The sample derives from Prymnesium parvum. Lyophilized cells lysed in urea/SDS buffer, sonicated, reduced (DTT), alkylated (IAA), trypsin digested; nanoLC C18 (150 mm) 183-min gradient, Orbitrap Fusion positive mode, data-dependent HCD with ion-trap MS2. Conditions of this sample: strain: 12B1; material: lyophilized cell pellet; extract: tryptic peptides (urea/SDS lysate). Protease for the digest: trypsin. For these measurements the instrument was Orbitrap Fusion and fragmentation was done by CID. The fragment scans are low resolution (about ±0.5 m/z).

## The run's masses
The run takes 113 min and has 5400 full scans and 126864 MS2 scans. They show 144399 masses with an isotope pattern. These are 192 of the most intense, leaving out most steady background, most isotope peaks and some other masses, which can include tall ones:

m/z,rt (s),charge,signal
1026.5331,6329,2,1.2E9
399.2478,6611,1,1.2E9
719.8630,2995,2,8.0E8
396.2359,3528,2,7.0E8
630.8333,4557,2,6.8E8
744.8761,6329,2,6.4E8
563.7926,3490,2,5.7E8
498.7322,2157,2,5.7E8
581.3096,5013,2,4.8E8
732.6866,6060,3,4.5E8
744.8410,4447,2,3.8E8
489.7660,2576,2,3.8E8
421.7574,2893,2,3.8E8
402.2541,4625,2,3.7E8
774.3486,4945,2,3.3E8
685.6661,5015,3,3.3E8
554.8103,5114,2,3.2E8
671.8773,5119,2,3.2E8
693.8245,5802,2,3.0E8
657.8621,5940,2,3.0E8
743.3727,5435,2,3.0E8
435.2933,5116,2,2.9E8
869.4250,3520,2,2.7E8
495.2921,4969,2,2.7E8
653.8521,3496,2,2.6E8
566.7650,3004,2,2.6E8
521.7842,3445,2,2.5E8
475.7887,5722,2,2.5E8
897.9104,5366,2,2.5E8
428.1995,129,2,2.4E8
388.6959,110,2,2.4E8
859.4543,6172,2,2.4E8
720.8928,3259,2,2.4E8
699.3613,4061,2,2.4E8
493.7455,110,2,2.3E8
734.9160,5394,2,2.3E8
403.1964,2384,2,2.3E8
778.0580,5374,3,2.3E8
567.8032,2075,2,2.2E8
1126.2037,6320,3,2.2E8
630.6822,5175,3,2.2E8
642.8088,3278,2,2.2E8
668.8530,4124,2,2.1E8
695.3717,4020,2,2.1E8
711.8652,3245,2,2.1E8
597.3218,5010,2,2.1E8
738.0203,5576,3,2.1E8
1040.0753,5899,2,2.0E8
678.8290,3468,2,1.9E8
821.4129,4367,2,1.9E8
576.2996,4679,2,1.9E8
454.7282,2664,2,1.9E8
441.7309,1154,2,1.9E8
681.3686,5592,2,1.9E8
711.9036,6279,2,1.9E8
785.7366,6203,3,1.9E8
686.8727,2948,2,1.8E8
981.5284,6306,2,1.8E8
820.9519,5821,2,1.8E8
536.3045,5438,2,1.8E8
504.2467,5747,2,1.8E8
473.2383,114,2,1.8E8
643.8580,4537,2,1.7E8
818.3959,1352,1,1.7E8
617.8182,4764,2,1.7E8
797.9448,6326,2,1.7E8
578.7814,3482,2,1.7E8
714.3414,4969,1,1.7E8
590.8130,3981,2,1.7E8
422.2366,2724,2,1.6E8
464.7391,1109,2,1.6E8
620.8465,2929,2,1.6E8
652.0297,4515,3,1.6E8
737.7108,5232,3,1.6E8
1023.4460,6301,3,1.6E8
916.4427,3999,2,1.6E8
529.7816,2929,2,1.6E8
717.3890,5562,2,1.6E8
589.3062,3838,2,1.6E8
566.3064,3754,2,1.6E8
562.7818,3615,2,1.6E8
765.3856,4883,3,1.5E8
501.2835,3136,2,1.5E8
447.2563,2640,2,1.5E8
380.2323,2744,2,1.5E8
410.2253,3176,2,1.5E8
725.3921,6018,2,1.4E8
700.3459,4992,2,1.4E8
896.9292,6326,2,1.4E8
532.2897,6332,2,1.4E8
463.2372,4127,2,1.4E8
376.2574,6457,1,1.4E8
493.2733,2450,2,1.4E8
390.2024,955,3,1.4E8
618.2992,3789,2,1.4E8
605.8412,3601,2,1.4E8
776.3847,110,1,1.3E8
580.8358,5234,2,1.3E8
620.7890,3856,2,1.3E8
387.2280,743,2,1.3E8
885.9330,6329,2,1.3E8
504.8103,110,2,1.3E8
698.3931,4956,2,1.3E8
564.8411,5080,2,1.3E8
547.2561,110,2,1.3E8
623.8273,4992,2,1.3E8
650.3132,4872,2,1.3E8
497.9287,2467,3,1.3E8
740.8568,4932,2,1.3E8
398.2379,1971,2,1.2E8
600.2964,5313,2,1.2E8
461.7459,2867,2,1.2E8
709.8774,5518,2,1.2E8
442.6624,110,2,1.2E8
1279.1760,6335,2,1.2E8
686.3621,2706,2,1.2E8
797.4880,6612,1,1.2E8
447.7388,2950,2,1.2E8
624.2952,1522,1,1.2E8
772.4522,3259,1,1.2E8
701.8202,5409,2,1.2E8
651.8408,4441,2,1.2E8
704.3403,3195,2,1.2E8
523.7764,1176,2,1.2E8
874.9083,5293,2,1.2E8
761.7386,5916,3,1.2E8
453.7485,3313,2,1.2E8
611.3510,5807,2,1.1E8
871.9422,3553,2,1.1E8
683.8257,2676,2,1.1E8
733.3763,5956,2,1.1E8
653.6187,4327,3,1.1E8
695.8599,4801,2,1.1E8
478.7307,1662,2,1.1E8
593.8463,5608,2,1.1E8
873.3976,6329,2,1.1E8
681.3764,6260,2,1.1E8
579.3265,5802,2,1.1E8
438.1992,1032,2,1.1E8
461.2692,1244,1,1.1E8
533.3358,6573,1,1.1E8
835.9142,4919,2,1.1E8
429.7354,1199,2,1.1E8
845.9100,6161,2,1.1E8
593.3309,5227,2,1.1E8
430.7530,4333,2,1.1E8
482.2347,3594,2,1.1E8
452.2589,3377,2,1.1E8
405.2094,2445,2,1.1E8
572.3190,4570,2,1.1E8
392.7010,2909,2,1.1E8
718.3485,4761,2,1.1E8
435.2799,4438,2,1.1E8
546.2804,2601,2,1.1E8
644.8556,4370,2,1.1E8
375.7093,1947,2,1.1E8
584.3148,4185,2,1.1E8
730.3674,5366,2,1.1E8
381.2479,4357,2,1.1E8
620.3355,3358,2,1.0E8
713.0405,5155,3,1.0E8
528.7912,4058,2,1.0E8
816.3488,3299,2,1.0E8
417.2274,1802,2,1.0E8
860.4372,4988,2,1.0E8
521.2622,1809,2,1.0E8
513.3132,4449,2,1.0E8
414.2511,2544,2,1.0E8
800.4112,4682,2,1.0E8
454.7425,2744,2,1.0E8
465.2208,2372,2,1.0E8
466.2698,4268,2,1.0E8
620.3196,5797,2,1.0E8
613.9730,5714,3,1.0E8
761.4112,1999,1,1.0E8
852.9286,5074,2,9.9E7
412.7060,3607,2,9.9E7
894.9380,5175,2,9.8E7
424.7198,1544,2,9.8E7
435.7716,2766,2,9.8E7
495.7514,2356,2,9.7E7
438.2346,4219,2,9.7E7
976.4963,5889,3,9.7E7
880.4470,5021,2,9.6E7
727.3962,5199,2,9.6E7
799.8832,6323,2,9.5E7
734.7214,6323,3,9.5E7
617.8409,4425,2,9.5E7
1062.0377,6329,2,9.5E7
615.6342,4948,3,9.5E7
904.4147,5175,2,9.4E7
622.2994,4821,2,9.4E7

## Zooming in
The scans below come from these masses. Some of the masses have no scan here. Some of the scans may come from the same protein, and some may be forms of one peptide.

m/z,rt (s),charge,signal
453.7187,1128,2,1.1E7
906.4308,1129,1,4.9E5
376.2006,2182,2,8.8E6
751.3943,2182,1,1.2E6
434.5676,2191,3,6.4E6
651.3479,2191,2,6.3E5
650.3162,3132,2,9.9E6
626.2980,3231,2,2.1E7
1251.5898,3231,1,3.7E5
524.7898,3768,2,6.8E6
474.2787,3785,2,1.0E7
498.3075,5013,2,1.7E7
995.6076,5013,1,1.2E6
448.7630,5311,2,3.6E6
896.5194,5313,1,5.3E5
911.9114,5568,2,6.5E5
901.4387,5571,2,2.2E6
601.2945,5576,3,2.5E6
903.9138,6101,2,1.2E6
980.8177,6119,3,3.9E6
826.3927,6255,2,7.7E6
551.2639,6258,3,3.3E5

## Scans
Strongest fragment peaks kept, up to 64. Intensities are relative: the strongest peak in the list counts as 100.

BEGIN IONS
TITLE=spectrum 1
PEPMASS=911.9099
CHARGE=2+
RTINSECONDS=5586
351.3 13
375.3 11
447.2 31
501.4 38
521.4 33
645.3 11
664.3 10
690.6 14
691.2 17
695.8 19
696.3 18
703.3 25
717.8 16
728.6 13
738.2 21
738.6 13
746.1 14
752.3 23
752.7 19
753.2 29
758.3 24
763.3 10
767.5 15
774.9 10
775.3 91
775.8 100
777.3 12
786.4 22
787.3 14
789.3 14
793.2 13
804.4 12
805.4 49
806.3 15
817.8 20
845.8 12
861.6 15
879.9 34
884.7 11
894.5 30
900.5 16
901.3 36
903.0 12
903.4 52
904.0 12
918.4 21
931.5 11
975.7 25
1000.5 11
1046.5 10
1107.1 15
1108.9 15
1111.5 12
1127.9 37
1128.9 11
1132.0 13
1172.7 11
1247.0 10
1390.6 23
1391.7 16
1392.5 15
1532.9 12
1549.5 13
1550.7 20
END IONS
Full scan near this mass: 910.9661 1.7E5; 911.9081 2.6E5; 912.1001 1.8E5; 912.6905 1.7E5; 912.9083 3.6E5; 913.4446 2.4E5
Interpreted peaks:
351.3  y3
447.2  y4-17
521.4  y5
775.8  y14^2
786.4  y7-18
787.3  y7-18 M+1
804.4  y7
861.6  y8
903.4  precursor-18^2
975.7  y9
1549.5  y14
Candidates, best first:
* C[+57.0215]LPESNM[+15.9949]NGPWGLGFK | 0.90
Protein: Uncharacterized protein (AB1Y20_019981, A0AB34JTT7)

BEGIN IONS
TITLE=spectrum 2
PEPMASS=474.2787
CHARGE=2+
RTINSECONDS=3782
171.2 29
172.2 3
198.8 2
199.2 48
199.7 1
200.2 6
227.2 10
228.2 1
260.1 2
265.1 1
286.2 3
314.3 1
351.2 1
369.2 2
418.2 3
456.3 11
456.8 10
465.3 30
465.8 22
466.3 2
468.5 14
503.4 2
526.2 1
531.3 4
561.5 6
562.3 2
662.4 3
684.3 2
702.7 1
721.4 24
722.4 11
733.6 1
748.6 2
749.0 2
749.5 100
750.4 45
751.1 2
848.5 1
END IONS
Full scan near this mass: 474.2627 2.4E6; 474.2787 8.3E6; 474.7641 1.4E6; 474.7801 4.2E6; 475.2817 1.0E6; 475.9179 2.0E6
Interpreted peaks:
171.2  a2
199.2  b2
286.2  b3
369.2  b4-18
456.3  a5
465.3  precursor-18^2
561.5  y5
562.3  y5 M+1
662.4  y6
749.5  y7
750.4  y7 M+1
Candidates, best first:
* VVSTPLGFK | 0.99
Protein: Uncharacterized protein (AB1Y20_019981, A0AB34JTT7)

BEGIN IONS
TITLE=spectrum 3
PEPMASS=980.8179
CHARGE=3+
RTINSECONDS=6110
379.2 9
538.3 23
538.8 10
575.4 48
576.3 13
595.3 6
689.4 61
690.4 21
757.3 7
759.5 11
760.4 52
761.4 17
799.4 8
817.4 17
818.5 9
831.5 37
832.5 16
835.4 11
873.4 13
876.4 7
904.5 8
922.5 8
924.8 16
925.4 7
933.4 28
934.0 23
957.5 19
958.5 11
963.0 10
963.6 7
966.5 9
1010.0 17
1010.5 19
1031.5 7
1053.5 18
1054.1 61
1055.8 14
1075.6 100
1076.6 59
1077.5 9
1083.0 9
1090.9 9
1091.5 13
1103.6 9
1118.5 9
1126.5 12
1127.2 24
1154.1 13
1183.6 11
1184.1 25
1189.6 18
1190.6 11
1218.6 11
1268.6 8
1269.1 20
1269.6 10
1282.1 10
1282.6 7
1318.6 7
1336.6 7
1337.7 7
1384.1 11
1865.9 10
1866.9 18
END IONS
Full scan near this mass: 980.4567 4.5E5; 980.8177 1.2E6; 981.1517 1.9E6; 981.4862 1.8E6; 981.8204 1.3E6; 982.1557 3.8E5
Interpreted peaks:
379.2  y3
538.3  y10^2
575.4  y5
576.3  y5 M+1
595.3  y11^2
689.4  y6
690.4  y6 M+1
760.4  y7
761.4  y7 M+1
817.4  b8-18 or y15-18^2
831.5  y8
832.5  y8 M+1
835.4  b8
876.4  b17^2
904.5  b9-18
922.5  b9
933.4  b18^2
1010.0  y19^2
1053.5  y20^2
1055.8  b20^2
1075.6  y10
1076.6  y10 M+1
1091.5  b21^2
1126.5  b22^2
1183.6  b23^2
1189.6  y11
1190.6  y11 M+1
1269.1  y24^2
1282.1  b25^2
1336.6  y12
1337.7  y12 M+1
1384.1  b27^2
1865.9  b18
Candidates, best first:
* YAAVTETVSAPAKGEEFNPFAANPVGFR | 0.98
Protein: Uncharacterized protein (AB1Y20_019981, A0AB34JTT7)

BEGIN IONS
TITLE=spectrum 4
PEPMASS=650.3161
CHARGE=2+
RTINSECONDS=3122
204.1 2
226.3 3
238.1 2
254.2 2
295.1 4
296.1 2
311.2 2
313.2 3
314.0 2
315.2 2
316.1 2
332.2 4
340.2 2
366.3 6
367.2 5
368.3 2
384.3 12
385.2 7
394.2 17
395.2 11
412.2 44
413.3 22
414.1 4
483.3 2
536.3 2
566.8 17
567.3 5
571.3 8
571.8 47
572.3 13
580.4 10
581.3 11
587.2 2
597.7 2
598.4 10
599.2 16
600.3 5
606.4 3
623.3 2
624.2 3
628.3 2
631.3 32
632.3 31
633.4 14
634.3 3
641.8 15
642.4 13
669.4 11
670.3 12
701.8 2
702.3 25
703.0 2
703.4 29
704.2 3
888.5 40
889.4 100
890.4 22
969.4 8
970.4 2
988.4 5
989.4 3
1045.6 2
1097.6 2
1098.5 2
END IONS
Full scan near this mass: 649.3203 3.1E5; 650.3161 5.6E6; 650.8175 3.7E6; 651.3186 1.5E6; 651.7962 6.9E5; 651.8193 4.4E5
Interpreted peaks:
204.1  y2
238.1  b3-18
295.1  b4-18
313.2  b4
315.2  y3-17
332.2  y3
384.3  a5
394.2  b5-18
412.2  b5
571.3  y11^2
580.4  b6-18
598.4  b6
631.3  y6
669.4  b7
702.3  y7
888.5  y8
969.4  y9-18
Candidates, best first:
* TGPGVWAPSDQGK | 0.99
Protein: Uncharacterized protein (AB1Y20_019981, A0AB34JTT7)

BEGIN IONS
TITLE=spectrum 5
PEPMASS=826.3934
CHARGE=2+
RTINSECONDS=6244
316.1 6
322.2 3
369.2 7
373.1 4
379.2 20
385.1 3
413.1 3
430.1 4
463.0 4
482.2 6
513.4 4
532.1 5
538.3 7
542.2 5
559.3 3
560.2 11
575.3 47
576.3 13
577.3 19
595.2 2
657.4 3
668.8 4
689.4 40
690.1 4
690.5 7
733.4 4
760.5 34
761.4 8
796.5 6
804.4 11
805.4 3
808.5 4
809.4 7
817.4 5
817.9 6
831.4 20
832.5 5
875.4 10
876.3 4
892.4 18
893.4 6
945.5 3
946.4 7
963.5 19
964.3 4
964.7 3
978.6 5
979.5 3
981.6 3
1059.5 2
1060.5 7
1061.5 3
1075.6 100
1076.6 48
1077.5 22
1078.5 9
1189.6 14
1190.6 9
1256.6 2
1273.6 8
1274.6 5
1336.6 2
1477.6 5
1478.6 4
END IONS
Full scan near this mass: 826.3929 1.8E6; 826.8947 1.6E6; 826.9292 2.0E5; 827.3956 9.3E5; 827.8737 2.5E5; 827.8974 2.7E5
Against scan 3, this peptide measures about 1288.66 Da lighter. Recurring here: that scan's y3, y5, y6, y7, y8, y10 and y11. Shifted by that mass: scan 3's b18 to 577.3 (b5 here).
Interpreted peaks:
316.1  b3
322.2  y2
379.2  y3
559.3  b5-18
560.2  b5-17
575.3  y5
576.3  y5 M+1
577.3  b5
657.4  b6-17
668.8  y12^2
689.4  y6
733.4  y13^2
760.5  y7
761.4  y7 M+1
804.4  b7-17
805.4  b7-17 M+1
831.4  y8
832.5  y8 M+1
875.4  b8-17
876.3  b8-17 M+1
892.4  b8
893.4  b8 M+1
945.5  b9-18
946.4  b9-17
963.5  b9
964.3  b9 M+1
978.6  y9
979.5  y9 M+1
1059.5  b10-18
1060.5  b10-17
1061.5  b10-17 M+1
1075.6  y10
1076.6  y10 M+1
1077.5  b10
1078.5  b10 M+1
1189.6  y11
1190.6  y11 M+1
1256.6  b12-17
1273.6  b12
1274.6  b12 M+1
1477.6  b14
1478.6  b14 M+1
Candidates, best first:
* GEEFNPFAANPVGFR | 0.99
Protein: Uncharacterized protein (AB1Y20_019981, A0AB34JTT7)

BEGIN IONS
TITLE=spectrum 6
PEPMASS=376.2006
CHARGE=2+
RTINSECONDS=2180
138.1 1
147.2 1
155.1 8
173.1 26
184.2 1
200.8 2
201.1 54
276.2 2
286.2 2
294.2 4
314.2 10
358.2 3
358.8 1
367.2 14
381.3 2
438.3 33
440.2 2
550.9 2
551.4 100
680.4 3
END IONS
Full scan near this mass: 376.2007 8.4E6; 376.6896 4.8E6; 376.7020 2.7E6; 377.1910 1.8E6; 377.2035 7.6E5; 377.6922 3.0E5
Interpreted peaks:
147.2  y1
173.1  a2
201.1  b2
286.2  a3
294.2  y2
314.2  b3
367.2  precursor-18^2
381.3  y3
438.3  y4
440.2  b5-18
551.4  y5
680.4  y6
Candidates, best first:
* AEIGSFK | 0.99
Protein: Uncharacterized protein (AB1Y20_019981, A0AB34JTT7)

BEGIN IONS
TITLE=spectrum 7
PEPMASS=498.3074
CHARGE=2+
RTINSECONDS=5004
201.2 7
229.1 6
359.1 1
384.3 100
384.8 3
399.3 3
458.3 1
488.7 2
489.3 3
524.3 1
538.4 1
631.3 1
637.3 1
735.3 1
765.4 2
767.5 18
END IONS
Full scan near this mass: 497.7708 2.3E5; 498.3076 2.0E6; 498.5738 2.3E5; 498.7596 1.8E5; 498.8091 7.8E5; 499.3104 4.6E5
Interpreted peaks:
201.2  a2
229.1  b2
384.3  y7^2
489.3  precursor-18^2
538.4  b5
767.5  y7
Candidates, best first:
* DIPVLPITK | 0.90
Protein: Uncharacterized protein (AB1Y20_019981, A0AB34JTT7)

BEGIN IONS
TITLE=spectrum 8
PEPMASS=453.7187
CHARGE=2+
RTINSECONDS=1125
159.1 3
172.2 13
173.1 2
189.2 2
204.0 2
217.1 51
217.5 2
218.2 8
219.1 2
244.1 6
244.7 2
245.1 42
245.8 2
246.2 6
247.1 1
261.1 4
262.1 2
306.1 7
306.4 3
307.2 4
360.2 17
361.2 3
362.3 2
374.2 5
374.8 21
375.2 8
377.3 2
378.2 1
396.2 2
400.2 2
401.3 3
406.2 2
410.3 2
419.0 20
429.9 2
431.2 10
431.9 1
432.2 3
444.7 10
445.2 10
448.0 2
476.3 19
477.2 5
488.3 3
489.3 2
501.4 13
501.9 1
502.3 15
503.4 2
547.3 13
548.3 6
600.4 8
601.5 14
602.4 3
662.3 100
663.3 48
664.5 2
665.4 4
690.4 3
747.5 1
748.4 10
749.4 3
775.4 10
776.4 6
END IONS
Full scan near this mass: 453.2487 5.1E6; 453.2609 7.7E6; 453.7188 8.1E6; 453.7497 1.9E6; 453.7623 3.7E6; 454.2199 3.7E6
Interpreted peaks:
217.1  a2
245.1  b2
360.2  b3
361.2  b3 M+1
401.3  y5-18
431.2  b4
444.7  precursor-18^2
476.3  y6
477.2  y6 M+1
488.3  b5
547.3  y7
548.3  y7 M+1
662.3  y8
663.3  y8 M+1
775.4  y9
776.4  y9 M+1
Candidates, best first:
* MLDAGGGTGK | 0.99
Protein: Uncharacterized protein (AB1Y20_019981, A0AB34JTT7)

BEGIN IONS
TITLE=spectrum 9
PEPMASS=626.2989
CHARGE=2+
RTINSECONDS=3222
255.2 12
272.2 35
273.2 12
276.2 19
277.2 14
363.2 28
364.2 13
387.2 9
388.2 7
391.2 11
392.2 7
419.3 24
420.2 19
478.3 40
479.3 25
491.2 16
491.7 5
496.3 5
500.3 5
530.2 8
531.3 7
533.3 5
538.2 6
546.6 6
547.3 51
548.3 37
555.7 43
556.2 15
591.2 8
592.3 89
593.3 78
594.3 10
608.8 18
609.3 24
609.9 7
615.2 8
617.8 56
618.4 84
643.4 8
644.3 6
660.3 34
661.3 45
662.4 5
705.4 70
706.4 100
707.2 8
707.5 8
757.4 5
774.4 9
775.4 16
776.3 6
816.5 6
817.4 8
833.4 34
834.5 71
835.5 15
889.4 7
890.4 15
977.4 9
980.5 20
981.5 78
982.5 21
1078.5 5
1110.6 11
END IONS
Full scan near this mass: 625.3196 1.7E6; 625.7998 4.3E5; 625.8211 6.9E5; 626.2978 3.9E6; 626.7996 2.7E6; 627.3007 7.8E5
Interpreted peaks:
272.2  b3
276.2  y2
363.2  y3
391.2  a4
419.3  b4
478.3  y4
530.2  b5-17
547.3  b5
555.7  y9^2
592.3  y5
643.4  b6-17
660.3  b6
705.4  y6
757.4  b7-17
774.4  b7
816.5  y7-17
833.4  y7
889.4  b8
980.5  y8
Candidates, best first:
* AAEFQLNDSTR | 0.99
Protein: Uncharacterized protein (AB1Y20_019981, A0AB34JTT7)

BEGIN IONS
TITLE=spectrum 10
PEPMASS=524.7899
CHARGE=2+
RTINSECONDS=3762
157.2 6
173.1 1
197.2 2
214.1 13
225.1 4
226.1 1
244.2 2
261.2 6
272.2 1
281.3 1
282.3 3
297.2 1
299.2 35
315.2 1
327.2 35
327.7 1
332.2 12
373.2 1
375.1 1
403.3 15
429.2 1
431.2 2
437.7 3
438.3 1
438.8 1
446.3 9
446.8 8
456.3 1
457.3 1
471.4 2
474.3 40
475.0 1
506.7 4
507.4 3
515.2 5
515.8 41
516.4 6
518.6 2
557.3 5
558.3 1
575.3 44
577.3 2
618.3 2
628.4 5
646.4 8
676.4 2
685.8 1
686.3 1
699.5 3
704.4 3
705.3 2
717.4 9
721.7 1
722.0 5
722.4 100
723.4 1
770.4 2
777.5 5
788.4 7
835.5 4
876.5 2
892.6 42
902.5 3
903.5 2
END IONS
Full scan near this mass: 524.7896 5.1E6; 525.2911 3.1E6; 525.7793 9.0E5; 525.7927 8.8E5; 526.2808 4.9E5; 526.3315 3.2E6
Interpreted peaks:
157.2  b2
214.1  b3
261.2  y2
299.2  a4
327.2  b4
332.2  y3
403.3  y4
446.3  a5
446.8  y9^2
474.3  y5
515.8  precursor-18^2
575.3  y6
628.4  b7-18
646.4  b7
699.5  b8-18
704.4  y7-18
717.4  b8
722.4  y7
723.4  y7 M+1
770.4  b9-18
788.4  b9
835.5  y8
892.6  y9
902.5  b10
903.5  b10 M+1
Candidates, best first:
* GVGLFTAAANK | 0.99
Protein: Uncharacterized protein (AB1Y20_019981, A0AB34JTT7)

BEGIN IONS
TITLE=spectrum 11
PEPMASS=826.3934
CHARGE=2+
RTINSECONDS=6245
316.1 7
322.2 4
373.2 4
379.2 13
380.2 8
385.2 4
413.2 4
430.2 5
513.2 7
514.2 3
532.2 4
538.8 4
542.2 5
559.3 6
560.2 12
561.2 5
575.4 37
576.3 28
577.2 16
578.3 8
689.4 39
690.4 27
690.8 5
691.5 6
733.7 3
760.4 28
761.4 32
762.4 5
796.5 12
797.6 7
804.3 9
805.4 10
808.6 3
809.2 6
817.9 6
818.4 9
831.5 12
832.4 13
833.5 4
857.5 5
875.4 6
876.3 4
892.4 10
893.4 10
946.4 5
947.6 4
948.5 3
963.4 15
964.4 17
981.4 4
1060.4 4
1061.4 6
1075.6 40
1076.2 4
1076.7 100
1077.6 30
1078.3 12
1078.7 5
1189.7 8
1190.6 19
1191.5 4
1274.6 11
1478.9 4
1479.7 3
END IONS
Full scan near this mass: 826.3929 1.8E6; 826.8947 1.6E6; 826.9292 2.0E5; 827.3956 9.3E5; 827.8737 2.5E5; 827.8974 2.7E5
The same precursor as scan 5 and at about the same time. The peaks in common include that scan's y2, y3, y5, y6, y7, y8, y10 and y11.
Interpreted peaks:
316.1  b3
322.2  y2
379.2  y3
559.3  b5-18
560.2  b5-17
561.2  b5-17 M+1
575.4  y5
577.2  b5
578.3  b5 M+1
689.4  y6
760.4  y7
804.3  b7-17
831.5  y8
875.4  b8-17
892.4  b8
946.4  b9-17
963.4  b9
1060.4  b10-17
1075.6  y10
1189.7  y11
Candidates, best first:
* GEEFNPFAANPVGFR | 0.99
Protein: Uncharacterized protein (AB1Y20_019981, A0AB34JTT7)

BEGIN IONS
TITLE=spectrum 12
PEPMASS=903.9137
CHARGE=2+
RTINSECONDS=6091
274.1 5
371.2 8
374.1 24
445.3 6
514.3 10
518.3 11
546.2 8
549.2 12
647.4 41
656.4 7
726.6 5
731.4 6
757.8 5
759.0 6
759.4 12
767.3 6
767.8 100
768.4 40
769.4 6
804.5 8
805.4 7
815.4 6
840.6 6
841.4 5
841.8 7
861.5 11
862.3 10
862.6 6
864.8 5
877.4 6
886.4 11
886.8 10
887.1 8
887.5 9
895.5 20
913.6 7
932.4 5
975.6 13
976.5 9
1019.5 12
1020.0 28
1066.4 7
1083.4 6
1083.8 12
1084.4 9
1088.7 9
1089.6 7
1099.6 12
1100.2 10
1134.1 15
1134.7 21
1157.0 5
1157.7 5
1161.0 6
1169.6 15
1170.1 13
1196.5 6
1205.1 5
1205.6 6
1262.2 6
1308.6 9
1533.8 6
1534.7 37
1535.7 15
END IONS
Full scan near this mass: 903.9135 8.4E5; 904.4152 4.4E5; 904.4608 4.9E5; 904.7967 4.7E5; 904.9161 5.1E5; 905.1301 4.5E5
Compared with scan 1, the neutral mass is about 15.99 Da lighter. Recurring here: scan 1's y7, y8 and y9. Shifted by that mass, divided by the ion's charge: that scan's y14 to 1533.8, y14^2 to 767.8.
Interpreted peaks:
274.1  b2
371.2  b3
767.8  y14^2
804.5  y7
815.4  b7-17
861.5  y8
975.6  y9
976.5  y9 M+1
1083.4  b10-17
1533.8  y14
Candidates, best first:
* C[+57.0215]LPESNMNGPWGLGFK | 0.90
Protein: Uncharacterized protein (AB1Y20_019981, A0AB34JTT7)

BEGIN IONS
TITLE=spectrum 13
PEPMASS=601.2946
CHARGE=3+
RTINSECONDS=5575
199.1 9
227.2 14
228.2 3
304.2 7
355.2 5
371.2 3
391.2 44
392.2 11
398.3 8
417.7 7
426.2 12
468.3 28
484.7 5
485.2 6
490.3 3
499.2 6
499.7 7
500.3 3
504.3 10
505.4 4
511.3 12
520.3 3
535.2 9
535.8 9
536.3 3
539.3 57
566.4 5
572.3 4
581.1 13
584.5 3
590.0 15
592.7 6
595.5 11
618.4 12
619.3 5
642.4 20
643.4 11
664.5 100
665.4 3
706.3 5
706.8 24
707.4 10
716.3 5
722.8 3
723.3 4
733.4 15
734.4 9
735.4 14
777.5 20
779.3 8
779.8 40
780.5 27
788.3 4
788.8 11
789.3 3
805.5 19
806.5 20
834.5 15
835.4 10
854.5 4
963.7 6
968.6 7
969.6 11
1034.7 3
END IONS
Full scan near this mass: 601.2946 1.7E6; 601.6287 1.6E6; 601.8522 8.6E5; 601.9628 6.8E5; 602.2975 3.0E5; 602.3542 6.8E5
Interpreted peaks:
199.1  a2
227.2  b2
304.2  y2
391.2  y3
392.2  y3 M+1
417.7  y7^2
484.7  b8^2
499.2  y8^2
504.3  y4
505.4  y4 M+1
535.2  b9^2
581.1  y9^2
595.5  precursor-18^3
618.4  y5
619.3  y5 M+1
642.4  b6
643.4  b6 M+1
706.8  b12^2
716.3  y6-17
722.8  y12-18^2
733.4  y6
734.4  y6 M+1
779.8  y13-18^2 or y13-17^2
788.8  y13^2
805.5  b7
834.5  y7
835.4  y7 M+1
968.6  b8
Candidates, best first:
* IILC[+57.0215]AAYYTDNLSER | 0.99
Protein: Uncharacterized protein (AB1Y20_019981, A0AB34JTT7)

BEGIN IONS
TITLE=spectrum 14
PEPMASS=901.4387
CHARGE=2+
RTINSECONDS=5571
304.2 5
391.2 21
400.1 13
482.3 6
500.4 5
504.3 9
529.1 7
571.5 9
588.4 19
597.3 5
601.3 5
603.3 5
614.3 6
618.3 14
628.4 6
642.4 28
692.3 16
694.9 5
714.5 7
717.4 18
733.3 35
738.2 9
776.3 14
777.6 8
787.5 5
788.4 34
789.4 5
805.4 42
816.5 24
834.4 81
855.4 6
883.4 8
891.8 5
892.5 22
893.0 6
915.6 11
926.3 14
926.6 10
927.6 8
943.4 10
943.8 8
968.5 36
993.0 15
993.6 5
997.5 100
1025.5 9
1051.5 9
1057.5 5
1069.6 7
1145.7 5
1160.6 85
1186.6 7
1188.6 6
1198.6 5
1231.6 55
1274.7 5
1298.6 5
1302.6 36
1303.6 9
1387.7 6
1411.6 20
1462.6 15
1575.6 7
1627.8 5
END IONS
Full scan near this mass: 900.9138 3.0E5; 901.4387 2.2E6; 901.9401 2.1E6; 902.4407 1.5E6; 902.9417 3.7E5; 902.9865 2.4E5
The same neutral mass as scan 13, at another charge and at about the same time. Recurring here: scan 13's b8, y2, y3, y4, y5, y6, y7 and y13^2.
Interpreted peaks:
304.2  y2
391.2  y3
482.3  b4-18
500.4  b4
504.3  y4
601.3  y5-17
614.3  a6
618.3  y5
642.4  b6
733.3  y6
787.5  b7-18
788.4  y13^2
805.4  b7
816.5  y7-18
834.4  y7
892.5  precursor-18^2
968.5  b8
997.5  y8
1051.5  b9-18
1069.6  b9
1160.6  y9
1231.6  y10
1298.6  b11
1302.6  y11
1303.6  y11 M+1
1411.6  b12
1462.6  y12
1627.8  b14
Candidates, best first:
* IILC[+57.0215]AAYYTDNLSER | 0.99
Protein: Uncharacterized protein (AB1Y20_019981, A0AB34JTT7)

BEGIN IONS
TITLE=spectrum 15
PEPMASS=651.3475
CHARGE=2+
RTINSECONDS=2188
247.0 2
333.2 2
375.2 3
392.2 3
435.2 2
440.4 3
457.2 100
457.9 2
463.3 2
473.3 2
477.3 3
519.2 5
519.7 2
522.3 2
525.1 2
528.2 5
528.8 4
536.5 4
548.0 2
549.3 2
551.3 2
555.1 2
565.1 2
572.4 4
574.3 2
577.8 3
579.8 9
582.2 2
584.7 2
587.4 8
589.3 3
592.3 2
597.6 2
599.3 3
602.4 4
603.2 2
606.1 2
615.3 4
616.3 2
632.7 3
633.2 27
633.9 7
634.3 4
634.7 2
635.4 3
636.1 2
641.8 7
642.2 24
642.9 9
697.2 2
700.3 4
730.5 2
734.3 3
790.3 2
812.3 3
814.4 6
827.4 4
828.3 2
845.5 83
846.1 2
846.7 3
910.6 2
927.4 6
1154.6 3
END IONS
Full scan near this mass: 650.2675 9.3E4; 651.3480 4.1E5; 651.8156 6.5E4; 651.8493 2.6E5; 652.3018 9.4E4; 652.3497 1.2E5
Interpreted peaks:
375.2  b3
457.2  y4
572.4  y5
574.3  a5
602.4  b5
642.2  precursor-18^2
700.3  y6
730.5  b6
814.4  y7
827.4  b7-18
845.5  b7
1154.6  y10
Candidates, best first:
* FVQLNKDPANR | 0.99
Protein: Uncharacterized protein (AB1Y20_019981, A0AB34JTT7)

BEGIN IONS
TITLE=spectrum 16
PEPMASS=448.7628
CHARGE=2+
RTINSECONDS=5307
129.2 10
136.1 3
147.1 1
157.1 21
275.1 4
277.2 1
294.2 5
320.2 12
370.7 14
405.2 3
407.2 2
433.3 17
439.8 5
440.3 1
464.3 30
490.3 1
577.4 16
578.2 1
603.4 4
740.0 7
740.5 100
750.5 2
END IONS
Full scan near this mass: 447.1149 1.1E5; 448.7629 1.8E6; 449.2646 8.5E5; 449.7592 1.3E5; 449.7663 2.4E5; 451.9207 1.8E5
Interpreted peaks:
129.2  a2 or y1-18
136.1  Imm-Y
147.1  y1
157.1  b2
277.2  y2-17
294.2  y2
320.2  b3
370.7  y6^2
405.2  a4
407.2  y3
433.3  b4
439.8  precursor-18^2
464.3  y4
490.3  b5
577.4  y5
603.4  b6
740.5  y6
750.5  b7
Candidates, best first:
* GVYLGIFK | 0.99
Protein: Uncharacterized protein (AB1Y20_019981, A0AB34JTT7)

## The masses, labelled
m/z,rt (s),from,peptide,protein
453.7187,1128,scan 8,MLDAGGGTGK,Uncharacterized protein (A0AB34JTT7)
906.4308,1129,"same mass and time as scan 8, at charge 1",MLDAGGGTGK,Uncharacterized protein (A0AB34JTT7)
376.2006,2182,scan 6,AEIGSFK,Uncharacterized protein (A0AB34JTT7)
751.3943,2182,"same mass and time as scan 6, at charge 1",AEIGSFK,Uncharacterized protein (A0AB34JTT7)
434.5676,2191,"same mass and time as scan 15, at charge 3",FVQLNKDPANR,Uncharacterized protein (A0AB34JTT7)
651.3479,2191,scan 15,FVQLNKDPANR,Uncharacterized protein (A0AB34JTT7)
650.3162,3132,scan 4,TGPGVWAPSDQGK,Uncharacterized protein (A0AB34JTT7)
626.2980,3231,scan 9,AAEFQLNDSTR,Uncharacterized protein (A0AB34JTT7)
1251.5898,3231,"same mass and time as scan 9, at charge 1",AAEFQLNDSTR,Uncharacterized protein (A0AB34JTT7)
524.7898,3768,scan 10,GVGLFTAAANK,Uncharacterized protein (A0AB34JTT7)
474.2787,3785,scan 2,VVSTPLGFK,Uncharacterized protein (A0AB34JTT7)
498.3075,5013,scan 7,DIPVLPITK,Uncharacterized protein (A0AB34JTT7)
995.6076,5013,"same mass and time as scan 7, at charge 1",DIPVLPITK,Uncharacterized protein (A0AB34JTT7)
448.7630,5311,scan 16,GVYLGIFK,Uncharacterized protein (A0AB34JTT7)
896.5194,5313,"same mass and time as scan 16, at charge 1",GVYLGIFK,Uncharacterized protein (A0AB34JTT7)
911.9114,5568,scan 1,C[+57.0215]LPESNM[+15.9949]NGPWGLGFK,Uncharacterized protein (A0AB34JTT7)
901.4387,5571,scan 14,IILC[+57.0215]AAYYTDNLSER,Uncharacterized protein (A0AB34JTT7)
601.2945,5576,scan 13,IILC[+57.0215]AAYYTDNLSER,Uncharacterized protein (A0AB34JTT7)
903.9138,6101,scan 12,C[+57.0215]LPESNMNGPWGLGFK,Uncharacterized protein (A0AB34JTT7)
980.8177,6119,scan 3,YAAVTETVSAPAKGEEFNPFAANPVGFR,Uncharacterized protein (A0AB34JTT7)
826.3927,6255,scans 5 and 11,GEEFNPFAANPVGFR,Uncharacterized protein (A0AB34JTT7)
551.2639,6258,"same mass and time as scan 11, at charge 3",GEEFNPFAANPVGFR,Uncharacterized protein (A0AB34JTT7)

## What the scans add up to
- Scans 1, 2, 3, 4, 5, 6, 7, 8, 9, 10, 11, 12, 13, 14, 15 and 16: 13 peptides of Uncharacterized protein (AB1Y20_019981, A0AB34JTT7). These scans cover residues 143-153, 311-321, 363-372, 377-404, 440-455, 500-515, 532-559, 563-573 and 578-594 of its 876 residues.